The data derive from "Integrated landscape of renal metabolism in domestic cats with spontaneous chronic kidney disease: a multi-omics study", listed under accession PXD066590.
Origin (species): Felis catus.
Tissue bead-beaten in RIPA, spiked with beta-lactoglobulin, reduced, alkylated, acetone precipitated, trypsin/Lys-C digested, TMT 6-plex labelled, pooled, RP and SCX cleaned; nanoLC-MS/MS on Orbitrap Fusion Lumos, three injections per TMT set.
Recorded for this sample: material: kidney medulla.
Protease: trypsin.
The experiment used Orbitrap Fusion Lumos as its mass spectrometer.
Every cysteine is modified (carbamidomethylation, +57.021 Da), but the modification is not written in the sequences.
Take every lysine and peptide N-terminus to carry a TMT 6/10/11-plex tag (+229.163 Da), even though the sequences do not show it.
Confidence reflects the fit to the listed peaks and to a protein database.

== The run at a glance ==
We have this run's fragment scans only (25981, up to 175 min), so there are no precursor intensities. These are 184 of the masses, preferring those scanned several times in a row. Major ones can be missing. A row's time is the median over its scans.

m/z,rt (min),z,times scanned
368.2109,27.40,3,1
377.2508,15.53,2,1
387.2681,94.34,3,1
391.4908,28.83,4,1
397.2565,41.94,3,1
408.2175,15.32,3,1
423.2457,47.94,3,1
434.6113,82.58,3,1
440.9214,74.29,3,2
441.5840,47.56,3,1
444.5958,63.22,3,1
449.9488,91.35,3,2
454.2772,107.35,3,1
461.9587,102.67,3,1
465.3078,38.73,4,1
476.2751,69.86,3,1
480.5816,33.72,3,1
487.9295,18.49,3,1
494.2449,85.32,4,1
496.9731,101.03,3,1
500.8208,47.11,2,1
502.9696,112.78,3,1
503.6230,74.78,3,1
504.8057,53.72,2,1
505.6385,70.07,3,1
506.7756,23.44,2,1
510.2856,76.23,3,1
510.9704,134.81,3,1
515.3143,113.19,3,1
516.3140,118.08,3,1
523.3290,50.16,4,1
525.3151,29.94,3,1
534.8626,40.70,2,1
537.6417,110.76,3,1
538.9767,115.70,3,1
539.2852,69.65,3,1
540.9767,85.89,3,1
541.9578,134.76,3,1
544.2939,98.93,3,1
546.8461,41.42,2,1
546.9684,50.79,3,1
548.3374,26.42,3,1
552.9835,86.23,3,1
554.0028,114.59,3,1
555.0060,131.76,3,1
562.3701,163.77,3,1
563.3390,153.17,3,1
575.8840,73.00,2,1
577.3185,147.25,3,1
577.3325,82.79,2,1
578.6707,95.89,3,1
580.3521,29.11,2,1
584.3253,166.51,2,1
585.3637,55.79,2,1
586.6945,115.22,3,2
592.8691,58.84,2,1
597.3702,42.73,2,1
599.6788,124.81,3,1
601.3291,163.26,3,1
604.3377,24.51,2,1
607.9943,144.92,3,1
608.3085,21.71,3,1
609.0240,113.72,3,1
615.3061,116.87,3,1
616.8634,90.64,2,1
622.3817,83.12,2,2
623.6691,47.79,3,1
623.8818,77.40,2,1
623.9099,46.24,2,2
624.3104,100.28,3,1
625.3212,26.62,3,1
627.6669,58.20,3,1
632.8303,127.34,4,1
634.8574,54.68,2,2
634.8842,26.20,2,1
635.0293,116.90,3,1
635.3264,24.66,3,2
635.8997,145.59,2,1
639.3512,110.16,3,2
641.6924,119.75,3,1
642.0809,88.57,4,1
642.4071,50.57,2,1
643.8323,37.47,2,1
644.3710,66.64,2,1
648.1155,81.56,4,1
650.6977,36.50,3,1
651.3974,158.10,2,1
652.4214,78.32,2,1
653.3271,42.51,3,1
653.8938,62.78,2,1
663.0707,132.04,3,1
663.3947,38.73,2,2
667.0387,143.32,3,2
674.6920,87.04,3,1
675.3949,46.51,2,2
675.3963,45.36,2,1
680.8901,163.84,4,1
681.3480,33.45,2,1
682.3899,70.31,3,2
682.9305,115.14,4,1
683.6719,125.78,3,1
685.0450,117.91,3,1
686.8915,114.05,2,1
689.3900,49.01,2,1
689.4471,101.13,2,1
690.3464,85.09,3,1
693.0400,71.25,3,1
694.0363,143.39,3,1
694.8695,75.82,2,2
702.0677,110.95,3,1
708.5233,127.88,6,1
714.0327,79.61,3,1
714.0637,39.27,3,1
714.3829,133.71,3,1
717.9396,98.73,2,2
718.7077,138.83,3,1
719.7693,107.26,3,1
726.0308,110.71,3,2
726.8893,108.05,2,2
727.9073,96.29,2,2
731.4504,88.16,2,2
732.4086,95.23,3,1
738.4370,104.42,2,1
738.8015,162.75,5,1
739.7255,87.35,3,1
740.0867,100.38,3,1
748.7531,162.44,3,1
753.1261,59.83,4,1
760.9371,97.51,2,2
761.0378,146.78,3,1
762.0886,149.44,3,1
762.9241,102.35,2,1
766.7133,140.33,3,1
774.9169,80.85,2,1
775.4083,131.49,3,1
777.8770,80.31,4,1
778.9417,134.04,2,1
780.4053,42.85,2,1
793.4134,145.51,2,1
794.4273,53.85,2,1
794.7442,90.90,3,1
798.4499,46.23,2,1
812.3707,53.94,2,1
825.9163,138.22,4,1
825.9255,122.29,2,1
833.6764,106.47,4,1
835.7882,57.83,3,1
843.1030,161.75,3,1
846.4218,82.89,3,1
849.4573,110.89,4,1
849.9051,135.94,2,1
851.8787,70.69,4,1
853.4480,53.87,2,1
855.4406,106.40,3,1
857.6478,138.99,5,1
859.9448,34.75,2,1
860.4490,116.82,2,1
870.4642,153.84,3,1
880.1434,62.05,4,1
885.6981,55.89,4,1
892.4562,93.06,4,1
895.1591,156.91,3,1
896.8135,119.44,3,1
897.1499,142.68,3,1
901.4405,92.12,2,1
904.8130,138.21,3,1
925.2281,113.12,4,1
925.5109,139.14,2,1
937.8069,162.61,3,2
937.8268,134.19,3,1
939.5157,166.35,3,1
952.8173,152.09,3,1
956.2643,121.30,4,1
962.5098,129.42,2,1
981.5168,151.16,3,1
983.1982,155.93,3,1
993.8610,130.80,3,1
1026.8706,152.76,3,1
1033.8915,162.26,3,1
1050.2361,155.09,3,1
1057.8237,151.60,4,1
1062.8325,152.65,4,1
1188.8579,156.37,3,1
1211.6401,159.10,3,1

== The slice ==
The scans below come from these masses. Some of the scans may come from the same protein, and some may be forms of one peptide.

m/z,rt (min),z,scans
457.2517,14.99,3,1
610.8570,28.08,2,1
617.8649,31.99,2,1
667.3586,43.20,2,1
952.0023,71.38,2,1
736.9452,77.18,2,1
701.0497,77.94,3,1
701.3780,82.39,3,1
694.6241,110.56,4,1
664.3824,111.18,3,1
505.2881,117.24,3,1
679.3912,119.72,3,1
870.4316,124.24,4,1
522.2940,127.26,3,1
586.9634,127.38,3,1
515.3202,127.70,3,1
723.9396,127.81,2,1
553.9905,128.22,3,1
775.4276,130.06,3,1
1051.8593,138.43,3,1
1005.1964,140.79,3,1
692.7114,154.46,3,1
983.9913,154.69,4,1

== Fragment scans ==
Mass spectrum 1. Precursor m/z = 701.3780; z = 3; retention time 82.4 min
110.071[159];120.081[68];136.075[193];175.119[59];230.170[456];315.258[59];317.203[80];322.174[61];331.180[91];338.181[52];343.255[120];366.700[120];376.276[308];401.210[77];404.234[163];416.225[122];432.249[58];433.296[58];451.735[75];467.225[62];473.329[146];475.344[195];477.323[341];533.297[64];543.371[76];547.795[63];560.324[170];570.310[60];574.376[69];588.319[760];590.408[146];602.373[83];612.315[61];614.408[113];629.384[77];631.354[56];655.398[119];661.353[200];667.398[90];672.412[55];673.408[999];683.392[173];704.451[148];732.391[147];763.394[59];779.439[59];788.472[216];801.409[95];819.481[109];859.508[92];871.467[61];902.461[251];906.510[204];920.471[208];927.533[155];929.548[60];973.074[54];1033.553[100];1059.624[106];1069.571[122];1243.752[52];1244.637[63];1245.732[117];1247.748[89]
Fragment ions:
376.276	y1
477.323	y2
590.408	y3
704.451	y4
819.481	y5
906.510	y6
1069.571	y7
871.467	y14^2
432.249	b2
533.297	b3
661.353	b4
732.391	b5
920.471	b7
1033.553	b8
801.409	b6-H2O
902.461	b7-H2O
136.075	Imm-Y
230.170	whole tag
ID: MATQASTLYSN[Deamidated]NITK, probability 0.95
Source protein: proton-translocating NAD(P)(+) transhydrogenase (NNT, A0ABI7ZK95)

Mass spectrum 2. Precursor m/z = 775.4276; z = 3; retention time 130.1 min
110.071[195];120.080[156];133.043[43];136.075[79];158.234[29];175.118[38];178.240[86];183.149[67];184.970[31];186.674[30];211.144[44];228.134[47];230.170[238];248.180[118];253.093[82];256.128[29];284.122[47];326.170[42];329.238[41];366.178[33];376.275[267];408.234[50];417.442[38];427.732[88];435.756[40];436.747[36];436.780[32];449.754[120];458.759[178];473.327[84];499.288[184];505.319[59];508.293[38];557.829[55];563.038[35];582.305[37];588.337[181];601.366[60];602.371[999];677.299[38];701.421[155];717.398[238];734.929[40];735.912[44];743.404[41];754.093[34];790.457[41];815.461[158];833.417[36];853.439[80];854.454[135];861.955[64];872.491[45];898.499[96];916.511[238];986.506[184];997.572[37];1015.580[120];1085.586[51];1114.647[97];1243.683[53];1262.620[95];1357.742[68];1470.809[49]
Fragment ions:
376.275	y1
505.319	y2
602.371	y3
717.398	y4
854.454	y5
427.732	y5^2
329.238	b1
588.337	b4
701.421	b5
815.461	b6
916.511	b7
1015.580	b8
1114.647	b9
1243.683	b10
1357.742	b11
1470.809	b12
861.955	b14^2
499.288	b3-H2O
898.499	b7-H2O
997.572	b8-H2O
853.439	b14-NH3^2
228.134	int LN
253.093	int HD
366.178	int LHD
110.071	Imm-H
230.170	whole tag
ID: VMGALNTVVENLHDPEK, probability 0.99
Source protein: superoxide dismutase (CYGB, A0ABI7YZ98)

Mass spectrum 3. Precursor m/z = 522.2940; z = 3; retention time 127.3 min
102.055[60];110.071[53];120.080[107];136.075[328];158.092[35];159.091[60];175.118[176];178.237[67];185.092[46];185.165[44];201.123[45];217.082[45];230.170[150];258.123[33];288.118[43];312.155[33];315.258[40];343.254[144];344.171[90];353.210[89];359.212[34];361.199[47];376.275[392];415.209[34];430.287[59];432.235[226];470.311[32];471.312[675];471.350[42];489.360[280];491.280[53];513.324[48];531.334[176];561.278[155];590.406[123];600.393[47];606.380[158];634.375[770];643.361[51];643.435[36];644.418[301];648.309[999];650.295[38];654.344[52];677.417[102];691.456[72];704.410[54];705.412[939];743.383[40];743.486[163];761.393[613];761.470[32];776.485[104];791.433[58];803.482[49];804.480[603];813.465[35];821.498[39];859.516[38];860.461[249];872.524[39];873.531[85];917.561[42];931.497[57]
Fragment ions:
175.118	y1
361.199	y2
432.235	y3
561.278	y4
648.309	y5
761.393	y6
860.461	y7
931.497	y8
343.254	b1
471.312	b2
634.375	b3
705.412	b4
804.480	b5
917.561	b6
158.092	y1-NH3
344.171	y2-NH3
415.209	y3-NH3
743.383	y6-H2O
315.258	a1
606.380	a3
677.417	a4
776.485	a5
201.123	int IS
217.082	int SE
258.123	int AW
288.118	int SEA
102.055	Imm-E
136.075	Imm-Y
159.091	Imm-W
230.170	whole tag
ID: LQYAVISEAWR, probability 0.99
Source protein: L-gulonate 3-dehydrogenase (CRYL1, A0ABI7YSW0)

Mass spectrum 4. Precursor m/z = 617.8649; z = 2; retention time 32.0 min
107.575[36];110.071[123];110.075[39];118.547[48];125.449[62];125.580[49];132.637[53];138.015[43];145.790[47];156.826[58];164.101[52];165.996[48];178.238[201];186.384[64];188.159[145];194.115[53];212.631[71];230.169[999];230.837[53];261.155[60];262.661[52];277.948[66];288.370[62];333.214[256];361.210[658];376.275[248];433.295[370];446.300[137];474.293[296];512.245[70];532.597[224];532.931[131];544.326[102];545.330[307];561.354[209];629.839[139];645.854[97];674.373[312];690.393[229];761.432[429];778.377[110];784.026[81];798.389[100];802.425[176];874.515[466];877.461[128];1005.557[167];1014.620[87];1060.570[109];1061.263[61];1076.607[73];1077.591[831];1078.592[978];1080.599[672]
Fragment ions:
376.275	y1
433.295	y2
561.354	y3
690.393	y4
761.432	y5
874.515	y6
361.210	b1
474.293	b2
545.330	b3
674.373	b4
802.425	b5
544.326	y3-NH3
333.214	a1
446.300	a2
230.169	whole tag
ID: MLAEQGK, probability 0.99
Source protein: proton-translocating NAD(P)(+) transhydrogenase (NNT, A0ABI7ZK95)

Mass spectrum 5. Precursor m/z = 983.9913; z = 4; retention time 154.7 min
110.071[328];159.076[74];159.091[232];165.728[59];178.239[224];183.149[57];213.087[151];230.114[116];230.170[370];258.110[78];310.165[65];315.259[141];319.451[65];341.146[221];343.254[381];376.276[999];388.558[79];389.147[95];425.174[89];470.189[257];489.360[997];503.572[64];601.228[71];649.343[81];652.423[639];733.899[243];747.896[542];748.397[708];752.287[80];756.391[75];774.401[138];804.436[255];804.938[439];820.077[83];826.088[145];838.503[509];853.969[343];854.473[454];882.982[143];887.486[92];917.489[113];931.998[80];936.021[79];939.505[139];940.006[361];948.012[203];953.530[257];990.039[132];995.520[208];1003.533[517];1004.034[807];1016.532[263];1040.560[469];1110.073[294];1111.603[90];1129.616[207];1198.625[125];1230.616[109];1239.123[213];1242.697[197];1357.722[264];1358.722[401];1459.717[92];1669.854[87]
Fragment ions:
376.276	y1
489.360	y2
652.423	y3
838.503	y4
953.530	y5
1040.560	y6
1111.603	y7
1198.625	y8
343.254	b1
774.401	b5
887.486	b6
1016.532	b7
1129.616	b8
1242.697	b9
1357.722	b10
747.896	b11^2
804.436	b12^2
853.969	b13^2
939.505	b15^2
1003.533	b16^2
756.391	b5-H2O
315.259	a1
159.076	int SA
213.087	int PD
230.114	int QE-CO
258.110	int QE
341.146	int QPD
389.147	int QEM
470.189	int PDQE
601.228	int PDQEM
110.071	Imm-H
159.091	Imm-W
230.170	whole tag
748.397	b11^2 iso1
804.938	b12^2 iso1
854.473	b13^2 iso1
1004.034	b16^2 iso1
1358.722	b10 iso1
ID: LPSCSLEIIDHIVGNQPDQEMESASDWYLK, probability 0.99
Source protein: 4-hydroxyphenylpyruvate dioxygenase (HPD, A0ABI7Z1G3)

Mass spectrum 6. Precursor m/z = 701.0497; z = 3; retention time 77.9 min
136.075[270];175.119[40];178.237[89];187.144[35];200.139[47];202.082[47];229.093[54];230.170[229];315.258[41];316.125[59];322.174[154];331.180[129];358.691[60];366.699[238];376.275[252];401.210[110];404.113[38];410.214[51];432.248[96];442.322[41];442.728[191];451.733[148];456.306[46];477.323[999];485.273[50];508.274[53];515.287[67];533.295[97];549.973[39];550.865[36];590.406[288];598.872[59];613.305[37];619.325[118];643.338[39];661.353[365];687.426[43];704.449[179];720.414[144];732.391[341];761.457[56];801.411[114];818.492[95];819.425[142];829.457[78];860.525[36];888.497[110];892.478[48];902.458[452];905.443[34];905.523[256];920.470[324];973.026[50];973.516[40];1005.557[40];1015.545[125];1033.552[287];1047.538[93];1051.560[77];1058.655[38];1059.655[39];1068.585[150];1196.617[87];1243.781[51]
Compared with scan 1, the neutral mass is about 0.98 Da lighter. Recurring here: that scan's b4, b5, b7, b8, y1, y2, y3 and y4. Moved by the same mass: scan 1's y5 to 818.492, y6 to 905.523, y7 to 1068.585.
Fragment ions:
376.275	y1
477.323	y2
590.406	y3
704.449	y4
818.492	y5
905.523	y6
1068.585	y7
432.248	b2
533.295	b3
661.353	b4
732.391	b5
819.425	b6
920.470	b7
1033.552	b8
1196.617	b9
687.426	y4-NH3
888.497	y6-NH3
1051.560	y7-NH3
515.287	b3-H2O
643.338	b4-H2O
801.411	b6-H2O
902.458	b7-H2O
1015.545	b8-H2O
892.478	a7
1005.557	a8
202.082	int SN
229.093	int NN
316.125	int SNN
136.075	Imm-Y
230.170	whole tag
ID: MATQASTLYSNNITK, probability 0.99
Source protein: proton-translocating NAD(P)(+) transhydrogenase (NNT, A0ABI7ZK95)

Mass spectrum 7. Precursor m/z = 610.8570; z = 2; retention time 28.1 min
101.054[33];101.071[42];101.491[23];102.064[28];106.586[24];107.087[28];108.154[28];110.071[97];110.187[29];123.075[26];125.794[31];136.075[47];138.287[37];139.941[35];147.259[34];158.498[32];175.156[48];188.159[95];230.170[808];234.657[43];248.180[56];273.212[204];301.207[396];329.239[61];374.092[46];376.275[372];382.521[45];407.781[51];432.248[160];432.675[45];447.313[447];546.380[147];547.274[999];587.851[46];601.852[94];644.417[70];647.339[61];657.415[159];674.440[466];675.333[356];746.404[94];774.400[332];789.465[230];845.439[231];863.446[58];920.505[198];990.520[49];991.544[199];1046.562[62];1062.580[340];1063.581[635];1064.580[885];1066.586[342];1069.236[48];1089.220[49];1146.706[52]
Fragment ions:
376.275	y1
447.313	y2
546.380	y3
674.440	y4
789.465	y5
920.505	y6
301.207	b1
432.248	b2
547.274	b3
675.333	b4
774.400	b5
845.439	b6
657.415	y4-NH3
273.212	a1
647.339	a4
746.404	a5
601.852	precursor-H2O^2
101.071	Imm-Q
230.170	whole tag
ID: AMDQVAK, probability 0.99
Source protein: Adipogenesis regulatory factor (ADIRF, A0ABI7WPW1)

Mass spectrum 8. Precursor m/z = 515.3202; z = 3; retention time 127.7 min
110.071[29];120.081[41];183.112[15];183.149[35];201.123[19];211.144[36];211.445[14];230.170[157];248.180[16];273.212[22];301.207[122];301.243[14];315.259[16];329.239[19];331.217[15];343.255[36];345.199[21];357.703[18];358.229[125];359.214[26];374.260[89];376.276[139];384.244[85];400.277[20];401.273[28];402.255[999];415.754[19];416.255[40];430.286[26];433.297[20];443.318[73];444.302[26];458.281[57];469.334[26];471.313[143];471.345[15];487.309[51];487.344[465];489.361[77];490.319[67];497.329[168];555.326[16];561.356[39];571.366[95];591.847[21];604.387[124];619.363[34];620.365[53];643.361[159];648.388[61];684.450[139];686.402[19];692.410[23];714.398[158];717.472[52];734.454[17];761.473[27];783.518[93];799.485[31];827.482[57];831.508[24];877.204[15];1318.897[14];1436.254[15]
Fragment ions:
376.276	y1
489.361	y2
604.387	y3
717.472	y4
343.255	b1
400.277	b2
643.361	b4
714.398	b5
827.482	b6
315.259	a1
686.402	a5
799.485	a6
230.170	whole tag
ID: LGQDALLDLK, probability 0.99
Source protein: Ig-like domain-containing protein (TAPBP, A0ABI8ACS0)

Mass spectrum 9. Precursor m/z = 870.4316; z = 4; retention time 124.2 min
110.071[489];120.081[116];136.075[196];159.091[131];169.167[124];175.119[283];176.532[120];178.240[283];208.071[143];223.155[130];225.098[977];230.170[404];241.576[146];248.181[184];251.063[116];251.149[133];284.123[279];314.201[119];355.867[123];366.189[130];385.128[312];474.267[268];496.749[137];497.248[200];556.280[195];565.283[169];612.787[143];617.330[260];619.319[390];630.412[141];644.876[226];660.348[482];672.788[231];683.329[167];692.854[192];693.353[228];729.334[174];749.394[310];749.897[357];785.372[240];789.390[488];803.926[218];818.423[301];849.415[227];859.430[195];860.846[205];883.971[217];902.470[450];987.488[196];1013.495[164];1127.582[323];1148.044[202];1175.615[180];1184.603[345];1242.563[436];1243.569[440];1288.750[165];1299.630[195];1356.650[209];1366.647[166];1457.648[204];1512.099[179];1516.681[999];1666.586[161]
Fragment ions:
175.119	y1
474.267	y4
660.348	y5
789.390	y6
902.470	y7
1127.582	y9
1184.603	y10
1299.630	y11
617.330	b3
859.430	b5
987.488	b6
619.319	b8^2
692.854	b9^2
749.394	b10^2
1148.044	b17^2
1013.495	y8-NH3
110.071	Imm-H
120.081	Imm-F
159.091	Imm-W
230.170	whole tag
693.353	b9^2 iso1
749.897	b10^2 iso1
ID: CLNNQQLHFLHIGSCQDGPQLEWGLER, probability 0.99
Source protein: Complement component C6 (C6, A0ABI7YTL9)

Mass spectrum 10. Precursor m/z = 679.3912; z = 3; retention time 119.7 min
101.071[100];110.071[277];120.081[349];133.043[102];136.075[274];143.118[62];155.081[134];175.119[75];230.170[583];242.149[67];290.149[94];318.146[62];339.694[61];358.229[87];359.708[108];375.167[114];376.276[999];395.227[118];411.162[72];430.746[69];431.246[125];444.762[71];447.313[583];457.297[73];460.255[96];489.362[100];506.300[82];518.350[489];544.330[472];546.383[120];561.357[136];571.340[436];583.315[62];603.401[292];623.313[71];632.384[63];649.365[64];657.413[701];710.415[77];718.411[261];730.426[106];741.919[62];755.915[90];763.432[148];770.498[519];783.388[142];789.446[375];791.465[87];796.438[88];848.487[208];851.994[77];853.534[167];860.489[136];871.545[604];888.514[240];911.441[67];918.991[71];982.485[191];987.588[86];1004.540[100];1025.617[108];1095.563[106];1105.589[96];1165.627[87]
Fragment ions:
376.276	y1
447.313	y2
518.350	y3
339.694	y4^2
791.465	y5
848.487	y6
1165.627	y9
583.315	y9^2
431.246	b2
544.330	b3
657.413	b4
770.498	b5
871.545	b6
1025.617	b8
853.534	b6-H2O
155.081	int PG
318.146	int PGY
375.167	int PGYG
133.043	Imm-C(cam)
136.075	Imm-Y
230.170	whole tag
ID: NSIIITPGYGLCAAK, probability 0.99
Source protein: proton-translocating NAD(P)(+) transhydrogenase (NNT, A0ABI7ZK95)

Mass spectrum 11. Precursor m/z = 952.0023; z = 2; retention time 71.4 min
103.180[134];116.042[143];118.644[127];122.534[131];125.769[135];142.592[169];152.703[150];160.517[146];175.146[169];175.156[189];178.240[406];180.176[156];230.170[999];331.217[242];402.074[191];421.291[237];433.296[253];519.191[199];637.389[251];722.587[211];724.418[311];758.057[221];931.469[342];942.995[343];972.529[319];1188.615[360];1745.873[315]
Fragment ions:
433.296	y2
637.389	y4
724.418	y5
972.529	y7
1188.615	y9
331.217	b1
931.469	b7
942.995	precursor-H2O^2
230.170	whole tag
ID: TANQASETFSGFGK, probability 0.90
Source protein: Adipogenesis regulatory factor (ADIRF, A0ABI7WPW1)

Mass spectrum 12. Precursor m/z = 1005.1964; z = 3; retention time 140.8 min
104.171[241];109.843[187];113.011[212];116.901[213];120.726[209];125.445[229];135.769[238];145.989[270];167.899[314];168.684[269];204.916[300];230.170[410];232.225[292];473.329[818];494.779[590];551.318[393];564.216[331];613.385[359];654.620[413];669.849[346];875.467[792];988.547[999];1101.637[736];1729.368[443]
Fragment ions:
473.329	y2
875.467	b6
988.547	b7
1101.637	b8
613.385	y4-CH4SO
230.170	whole tag
ID: SQTESLLISGYALNCVVGSQGM[Oxidation]PK, probability 0.60
Source protein: T-complex protein 1 subunit alpha (TCP1, A0ABI7Z4U7), if the peptide is right

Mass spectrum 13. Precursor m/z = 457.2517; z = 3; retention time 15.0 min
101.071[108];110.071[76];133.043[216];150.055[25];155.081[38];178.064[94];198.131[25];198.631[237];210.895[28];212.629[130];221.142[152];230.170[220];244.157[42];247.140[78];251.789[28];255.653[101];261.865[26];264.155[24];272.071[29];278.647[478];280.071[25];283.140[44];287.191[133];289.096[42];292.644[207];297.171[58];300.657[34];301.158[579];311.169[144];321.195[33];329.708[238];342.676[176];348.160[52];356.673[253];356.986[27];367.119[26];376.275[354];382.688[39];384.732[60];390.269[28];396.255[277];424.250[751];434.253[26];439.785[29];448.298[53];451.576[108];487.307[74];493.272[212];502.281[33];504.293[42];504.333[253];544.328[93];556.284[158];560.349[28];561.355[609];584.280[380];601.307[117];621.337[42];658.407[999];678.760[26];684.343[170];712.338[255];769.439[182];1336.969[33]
Fragment ions:
376.275	y1
504.333	y2
561.355	y3
658.407	y4
329.708	y4^2
287.191	b1
424.250	b2
212.629	b2^2
584.280	b3
292.644	b3^2
712.338	b4
356.673	b4^2
487.307	y2-NH3
244.157	y2-NH3^2
544.328	y3-NH3
321.195	y4-NH3^2
769.439	y5-NH3
348.160	b4-NH3^2
396.255	a2
556.284	a3
684.343	a4
451.576	precursor-NH3^3
155.081	int PG
283.140	int QPG
289.096	int CQ
101.071	Imm-Q
110.071	Imm-H
133.043	Imm-C(cam)
230.170	whole tag
ID: GHCQPGQK, probability 0.99
Source protein: Complement component C6 (C6, A0ABI7YTL9)

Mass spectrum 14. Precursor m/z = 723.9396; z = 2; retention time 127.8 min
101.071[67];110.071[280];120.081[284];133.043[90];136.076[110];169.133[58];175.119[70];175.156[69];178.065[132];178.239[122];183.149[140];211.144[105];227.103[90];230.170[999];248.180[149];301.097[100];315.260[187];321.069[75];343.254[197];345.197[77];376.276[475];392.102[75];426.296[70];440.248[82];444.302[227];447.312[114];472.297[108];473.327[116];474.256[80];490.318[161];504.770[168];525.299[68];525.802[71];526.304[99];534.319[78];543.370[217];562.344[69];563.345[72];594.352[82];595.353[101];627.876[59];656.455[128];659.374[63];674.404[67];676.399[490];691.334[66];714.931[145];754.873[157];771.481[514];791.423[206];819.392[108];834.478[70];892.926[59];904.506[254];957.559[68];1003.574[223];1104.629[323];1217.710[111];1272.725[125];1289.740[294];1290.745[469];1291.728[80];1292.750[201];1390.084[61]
Fragment ions:
376.276	y1
490.318	y2
676.399	y3
791.423	y4
904.506	y5
1003.574	y6
1104.629	y7
343.254	b1
444.302	b2
543.370	b3
656.455	b4
771.481	b5
957.559	b6
659.374	y3-NH3
315.260	a1
714.931	precursor-H2O^2
230.170	whole tag
ID: LTVLDWNK, probability 0.99
Source protein: N-acetyltransferase domain-containing protein (SAT2, A0ABI8A9H5)

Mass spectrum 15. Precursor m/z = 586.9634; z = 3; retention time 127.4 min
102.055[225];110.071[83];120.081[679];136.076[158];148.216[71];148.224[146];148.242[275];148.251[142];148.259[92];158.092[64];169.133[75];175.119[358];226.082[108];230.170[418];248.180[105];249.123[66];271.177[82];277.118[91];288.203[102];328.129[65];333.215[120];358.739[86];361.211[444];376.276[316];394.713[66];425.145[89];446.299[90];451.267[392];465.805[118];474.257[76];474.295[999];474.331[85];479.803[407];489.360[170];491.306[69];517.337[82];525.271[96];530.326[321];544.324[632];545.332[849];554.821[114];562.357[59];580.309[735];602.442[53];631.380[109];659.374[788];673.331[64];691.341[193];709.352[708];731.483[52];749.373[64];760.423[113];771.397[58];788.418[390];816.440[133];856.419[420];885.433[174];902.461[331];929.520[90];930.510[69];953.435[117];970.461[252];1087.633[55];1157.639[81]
Fragment ions:
175.119	y1
288.203	y2
451.267	y3
580.309	y4
709.352	y5
856.419	y6
970.461	y7
361.211	b1
474.295	b2
545.332	b3
659.374	b4
788.418	b5
902.461	b6
158.092	y1-NH3
271.177	y2-NH3
691.341	y5-H2O
953.435	y7-NH3
771.397	b5-NH3
885.433	b6-NH3
333.215	a1
446.299	a2
517.337	a3
631.380	a4
760.423	a5
249.123	int FE-CO
277.118	int FE
102.055	Imm-E
120.081	Imm-F
136.076	Imm-Y
230.170	whole tag
ID: MLANENFEEYLR as its M+1 isotope, probability 0.99
Source protein: Cytosolic fatty-acid binding proteins domain-containing protein (RBP1, A0ABI7XRT8)

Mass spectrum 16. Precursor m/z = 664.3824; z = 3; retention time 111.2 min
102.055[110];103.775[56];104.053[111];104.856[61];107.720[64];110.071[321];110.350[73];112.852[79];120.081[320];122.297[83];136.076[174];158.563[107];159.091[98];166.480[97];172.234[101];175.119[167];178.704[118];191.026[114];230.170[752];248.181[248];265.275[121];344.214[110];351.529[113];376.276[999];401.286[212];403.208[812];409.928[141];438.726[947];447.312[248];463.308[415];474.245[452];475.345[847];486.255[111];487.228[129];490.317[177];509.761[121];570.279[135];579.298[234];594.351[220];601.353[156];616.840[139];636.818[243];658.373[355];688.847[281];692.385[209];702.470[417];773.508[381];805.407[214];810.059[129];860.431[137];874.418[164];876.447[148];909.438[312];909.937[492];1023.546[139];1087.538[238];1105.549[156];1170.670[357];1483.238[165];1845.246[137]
Fragment ions:
376.276	y1
475.345	y2
702.470	y4
773.508	y5
658.373	b4
805.407	b5
876.447	b6
1105.549	b9
1087.538	b9-H2O
104.053	Imm-M
230.170	whole tag
ID: SQNVM[Oxidation]AAASIANIVK, probability 0.99
Source protein: T-complex protein 1 subunit alpha (TCP1, A0ABI7Z4U7)

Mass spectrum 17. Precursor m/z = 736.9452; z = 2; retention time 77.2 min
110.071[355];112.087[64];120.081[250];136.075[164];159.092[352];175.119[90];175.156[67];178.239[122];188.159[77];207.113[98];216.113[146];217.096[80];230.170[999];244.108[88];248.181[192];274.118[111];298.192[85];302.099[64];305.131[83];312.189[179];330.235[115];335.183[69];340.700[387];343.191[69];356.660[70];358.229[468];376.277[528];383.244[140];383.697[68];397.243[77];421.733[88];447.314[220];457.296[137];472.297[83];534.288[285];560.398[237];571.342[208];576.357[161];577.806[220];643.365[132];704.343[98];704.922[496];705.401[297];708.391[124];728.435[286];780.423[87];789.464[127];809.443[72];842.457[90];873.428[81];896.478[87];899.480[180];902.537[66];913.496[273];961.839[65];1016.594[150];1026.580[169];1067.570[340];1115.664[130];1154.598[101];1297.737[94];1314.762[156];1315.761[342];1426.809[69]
Fragment ions:
376.277	y1
447.314	y2
560.398	y3
789.464	y5
1016.594	y7
1115.664	y8
358.229	b1
457.296	b2
571.342	b3
913.496	b6
1026.580	b7
896.478	b6-NH3
330.235	a1
728.435	precursor-NH3^2
230.170	whole tag
ID: QVNLNDLAK, probability 0.99
Source protein: PrdX deacylase domain-containing protein 1 (LOC101093429, A0ABI7VQW6)

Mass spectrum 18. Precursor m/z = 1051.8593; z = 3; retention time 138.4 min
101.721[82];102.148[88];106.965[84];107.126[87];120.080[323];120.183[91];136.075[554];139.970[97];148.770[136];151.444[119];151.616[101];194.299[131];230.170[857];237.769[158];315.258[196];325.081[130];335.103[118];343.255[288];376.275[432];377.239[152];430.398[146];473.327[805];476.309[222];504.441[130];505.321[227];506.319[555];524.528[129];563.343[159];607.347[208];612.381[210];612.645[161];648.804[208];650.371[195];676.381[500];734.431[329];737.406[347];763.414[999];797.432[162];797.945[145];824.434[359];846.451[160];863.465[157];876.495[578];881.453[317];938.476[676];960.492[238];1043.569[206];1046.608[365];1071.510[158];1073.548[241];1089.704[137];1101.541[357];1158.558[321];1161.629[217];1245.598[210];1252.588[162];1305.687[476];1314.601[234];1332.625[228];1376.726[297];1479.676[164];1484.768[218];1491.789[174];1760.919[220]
Fragment ions:
376.275	y1
505.321	y2
676.381	y4
763.414	y5
876.495	y6
1046.608	y8
1161.629	y9
1305.687	y11
1376.726	y12
1252.588	y25^2
377.239	b1
476.309	b2
563.343	b3
650.371	b4
737.406	b5
824.434	b6
881.453	b7
938.476	b8
1101.541	b9
1158.558	b10
1245.598	b11
1332.625	b12
1479.676	b13
1314.601	b12-H2O
1073.548	a9
120.080	Imm-F
136.075	Imm-Y
230.170	whole tag
ID: FVSSSSGGYGSSFAGGLAGSDGLLSGNEK, probability 0.99
Source protein: IF rod domain-containing protein (KRT19, A0ABI7Z384)

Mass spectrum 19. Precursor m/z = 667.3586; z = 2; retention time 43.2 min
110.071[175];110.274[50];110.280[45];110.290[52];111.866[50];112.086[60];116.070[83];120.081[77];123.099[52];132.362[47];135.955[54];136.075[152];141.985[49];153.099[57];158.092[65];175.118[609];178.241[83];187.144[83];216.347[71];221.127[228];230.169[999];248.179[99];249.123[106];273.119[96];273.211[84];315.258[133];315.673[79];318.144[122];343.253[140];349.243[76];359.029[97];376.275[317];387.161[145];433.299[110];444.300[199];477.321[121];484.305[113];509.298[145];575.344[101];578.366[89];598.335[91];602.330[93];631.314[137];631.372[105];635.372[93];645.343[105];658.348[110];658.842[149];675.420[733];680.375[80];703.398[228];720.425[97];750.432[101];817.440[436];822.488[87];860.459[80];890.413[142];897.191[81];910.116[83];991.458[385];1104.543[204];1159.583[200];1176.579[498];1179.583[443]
Fragment ions:
175.118	y1
631.314	y5
890.413	y7
991.458	y8
343.253	b1
444.300	b2
575.344	b3
703.398	b4
817.440	b5
1159.583	b8
158.092	y1-NH3
273.119	y2-NH3
387.161	y3-NH3
315.258	a1
658.348	precursor-H2O^2
658.842	precursor-NH3^2
112.086	Imm-R-NH3
230.169	whole tag
ID: LTMQNLNDR, probability 0.65; or ITMQNLNDR, probability 0.35
The sequence fits with Ile and with Leu.
Source protein: IF rod domain-containing protein (KRT19, A0ABI7Z384)

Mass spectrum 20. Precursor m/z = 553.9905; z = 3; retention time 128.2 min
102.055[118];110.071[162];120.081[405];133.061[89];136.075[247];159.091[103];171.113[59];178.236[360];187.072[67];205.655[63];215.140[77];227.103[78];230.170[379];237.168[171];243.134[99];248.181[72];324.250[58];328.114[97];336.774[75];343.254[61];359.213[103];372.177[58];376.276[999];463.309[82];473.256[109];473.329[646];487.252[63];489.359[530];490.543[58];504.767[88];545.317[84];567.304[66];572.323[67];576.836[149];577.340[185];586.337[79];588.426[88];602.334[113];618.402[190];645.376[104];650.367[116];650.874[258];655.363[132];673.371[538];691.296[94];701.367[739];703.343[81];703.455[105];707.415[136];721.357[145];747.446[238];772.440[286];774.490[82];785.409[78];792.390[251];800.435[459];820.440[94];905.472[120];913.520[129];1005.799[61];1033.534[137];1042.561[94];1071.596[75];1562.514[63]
Fragment ions:
376.276	y1
489.359	y2
618.402	y3
747.446	y4
359.213	b1
473.256	b2
586.337	b3
701.367	b4
800.435	b5
913.520	b6
1042.561	b7
673.371	a4
772.440	a5
372.177	int LEE
102.055	Imm-E
230.170	whole tag
ID: ENIDVLEELK, probability 0.99
Source protein: 4-hydroxyphenylpyruvate dioxygenase (HPD, A0ABI7Z1G3)

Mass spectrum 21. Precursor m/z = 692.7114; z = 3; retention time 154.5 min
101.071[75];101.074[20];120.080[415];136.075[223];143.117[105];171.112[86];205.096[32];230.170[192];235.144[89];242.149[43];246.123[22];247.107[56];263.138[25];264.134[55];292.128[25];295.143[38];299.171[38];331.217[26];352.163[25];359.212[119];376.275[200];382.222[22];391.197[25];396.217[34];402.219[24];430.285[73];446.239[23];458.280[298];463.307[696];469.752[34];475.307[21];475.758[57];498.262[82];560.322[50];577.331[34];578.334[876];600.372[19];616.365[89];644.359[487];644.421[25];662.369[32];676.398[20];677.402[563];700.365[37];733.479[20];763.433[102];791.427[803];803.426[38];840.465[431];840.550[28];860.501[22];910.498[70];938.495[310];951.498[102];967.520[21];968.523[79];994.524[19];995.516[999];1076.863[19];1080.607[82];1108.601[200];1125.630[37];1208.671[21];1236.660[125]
Fragment ions:
376.275	y1
463.307	y2
578.334	y3
677.402	y4
840.465	y5
968.523	y6
359.212	b1
458.280	b2
644.359	b3
791.427	b4
938.495	b5
995.516	b6
1108.601	b7
1236.660	b8
560.322	y3-H2O
951.498	y6-NH3
475.758	y6-H2O^2
331.217	a1
430.285	a2
616.365	a3
763.433	a4
910.498	a5
967.520	a6
1080.607	a7
1208.671	a8
143.117	int GL-CO
171.112	int GL
205.096	int FG
235.144	int YV-CO
242.149	int LQ
263.138	int YV
264.134	int QY-CO
292.128	int QY
295.143	int FF
299.171	int GLQ
352.163	int FFG
391.197	int QYV
446.239	int FGLQ
101.071	Imm-Q
120.080	Imm-F
136.075	Imm-Y
230.170	whole tag
ID: EVWFFGLQYVDSK, probability 0.99
Source protein: FERM domain-containing protein (RDX, A0ABI7XKC6)

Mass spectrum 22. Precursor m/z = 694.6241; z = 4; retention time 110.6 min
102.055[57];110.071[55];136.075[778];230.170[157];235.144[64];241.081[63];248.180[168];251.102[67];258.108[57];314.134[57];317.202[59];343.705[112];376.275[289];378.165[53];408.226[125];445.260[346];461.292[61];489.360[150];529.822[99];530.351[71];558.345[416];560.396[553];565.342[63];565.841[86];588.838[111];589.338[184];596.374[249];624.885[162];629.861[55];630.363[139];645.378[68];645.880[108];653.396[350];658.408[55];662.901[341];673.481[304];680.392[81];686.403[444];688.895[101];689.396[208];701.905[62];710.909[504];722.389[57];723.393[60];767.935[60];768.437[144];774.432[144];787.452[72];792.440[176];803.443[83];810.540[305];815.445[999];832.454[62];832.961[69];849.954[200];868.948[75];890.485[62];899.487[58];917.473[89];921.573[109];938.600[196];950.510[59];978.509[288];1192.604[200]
Fragment ions:
376.275	y1
489.360	y2
560.396	y3
673.481	y4
810.540	y5
938.600	y6
596.374	y9^2
624.885	y10^2
653.396	y11^2
710.909	y12^2
792.440	y13^2
849.954	y14^2
899.487	y15^2
317.202	b1
445.260	b2
558.345	b3
686.403	b4
815.445	b5
978.509	b6
1192.604	b8
921.573	y6-NH3
461.292	y6-NH3^2
890.485	y15-H2O^2
530.351	a3
658.408	a4
787.452	a5
950.510	a6
258.108	int QE
378.165	int YVD
102.055	Imm-E
110.071	Imm-H
136.075	Imm-Y
230.170	whole tag
ID: SQIQEYVDYN[Deamidated]GGPGVQHIALK, probability 0.99
Source protein: 4-hydroxyphenylpyruvate dioxygenase (HPD, A0ABI7Z1G3)

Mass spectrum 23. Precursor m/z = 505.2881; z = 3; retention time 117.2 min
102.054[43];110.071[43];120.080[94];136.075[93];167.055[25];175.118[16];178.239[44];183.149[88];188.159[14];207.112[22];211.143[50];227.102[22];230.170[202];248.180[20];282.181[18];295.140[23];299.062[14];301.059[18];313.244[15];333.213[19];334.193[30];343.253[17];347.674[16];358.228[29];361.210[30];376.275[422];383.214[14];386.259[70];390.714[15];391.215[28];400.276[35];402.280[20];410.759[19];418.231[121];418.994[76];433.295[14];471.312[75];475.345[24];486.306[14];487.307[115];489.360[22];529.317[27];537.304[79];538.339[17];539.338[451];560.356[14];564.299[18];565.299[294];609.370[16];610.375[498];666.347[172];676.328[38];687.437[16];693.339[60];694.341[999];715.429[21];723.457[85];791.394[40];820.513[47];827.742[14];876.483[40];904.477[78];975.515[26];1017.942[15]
Fragment ions:
376.275	y1
539.338	y2
610.375	y3
723.457	y4
820.513	y5
410.759	y5^2
361.210	b1
418.231	b2
565.299	b3
694.341	b4
791.394	b5
904.477	b6
975.515	b7
676.328	b4-H2O
333.213	a1
537.304	a3
666.347	a4
876.483	a6
183.149	int PL-CO
211.143	int PL
227.102	int EP
282.181	int PLA
102.054	Imm-E
120.080	Imm-F
136.075	Imm-Y
230.170	whole tag
ID: MGFEPLAYK, probability 0.99
Source protein: 4-hydroxyphenylpyruvate dioxygenase (HPD, A0ABI7Z1G3)

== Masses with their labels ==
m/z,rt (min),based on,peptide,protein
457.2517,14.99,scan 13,GHCQPGQK,Complement component C6 (A0ABI7YTL9)
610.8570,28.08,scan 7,AMDQVAK,ADIRF
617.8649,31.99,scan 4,MLAEQGK,NNT
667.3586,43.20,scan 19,LTMQNLNDR (I or L uncertain),KRT19
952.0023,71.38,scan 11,TANQASETFSGFGK,ADIRF
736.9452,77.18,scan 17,QVNLNDLAK,PrdX deacylase domain-containing protein 1 (A0ABI7VQW6)
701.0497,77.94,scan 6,MATQASTLYSNNITK,NNT
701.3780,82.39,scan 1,MATQASTLYSN[Deamidated]NITK,NNT
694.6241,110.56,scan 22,SQIQEYVDYN[Deamidated]GGPGVQHIALK,HPD
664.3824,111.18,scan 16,SQNVM[Oxidation]AAASIANIVK,TCP1
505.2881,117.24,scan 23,MGFEPLAYK,HPD
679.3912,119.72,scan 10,NSIIITPGYGLCAAK,NNT
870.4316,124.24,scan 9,CLNNQQLHFLHIGSCQDGPQLEWGLER,Complement component C6 (A0ABI7YTL9)
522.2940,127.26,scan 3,LQYAVISEAWR,CRYL1
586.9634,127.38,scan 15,MLANENFEEYLR as its M+1 isotope,RBP1
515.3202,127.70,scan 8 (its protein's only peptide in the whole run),LGQDALLDLK,TAPBP (rests on one peptide)
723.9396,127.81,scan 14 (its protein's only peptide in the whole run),LTVLDWNK,SAT2 (rests on one peptide)
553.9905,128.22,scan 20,ENIDVLEELK,HPD
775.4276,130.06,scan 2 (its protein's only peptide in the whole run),VMGALNTVVENLHDPEK,CYGB (rests on one peptide)
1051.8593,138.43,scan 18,FVSSSSGGYGSSFAGGLAGSDGLLSGNEK,KRT19
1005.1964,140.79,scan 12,SQTESLLISGYALNCVVGSQGM[Oxidation]PK (uncertain),"TCP1, if the peptide is right"
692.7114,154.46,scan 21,EVWFFGLQYVDSK,RDX
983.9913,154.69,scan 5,LPSCSLEIIDHIVGNQPDQEMESASDWYLK,HPD

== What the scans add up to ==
- Scans 1, 4, 6 and 10: 3 peptides of proton-translocating NAD(P)(+) transhydrogenase (NNT, A0ABI7ZK95). These scans cover residues 382-396, 927-941 and 952-958 of its 1088 residues.
- Scans 5, 20, 22 and 23: 4 peptides of 4-hydroxyphenylpyruvate dioxygenase (HPD, A0ABI7Z1G3). These scans cover residues 40-48, 173-202, 250-270 and 312-321 of its 393 residues.
- Scans 7 and 11: 2 peptides of Adipogenesis regulatory factor (ADIRF, A0ABI7WPW1). These scans cover residues 42-48 and 57-70 of its 76 residues.
- Scans 9 and 13: 2 peptides of Complement component C6 (C6, A0ABI7YTL9). These scans cover residues 769-776 and 821-847 of its 932 residues.
- Scans 18 and 19: 2 peptides of IF rod domain-containing protein (KRT19, A0ABI7Z384). These scans cover residues 52-89 of its 428 residues.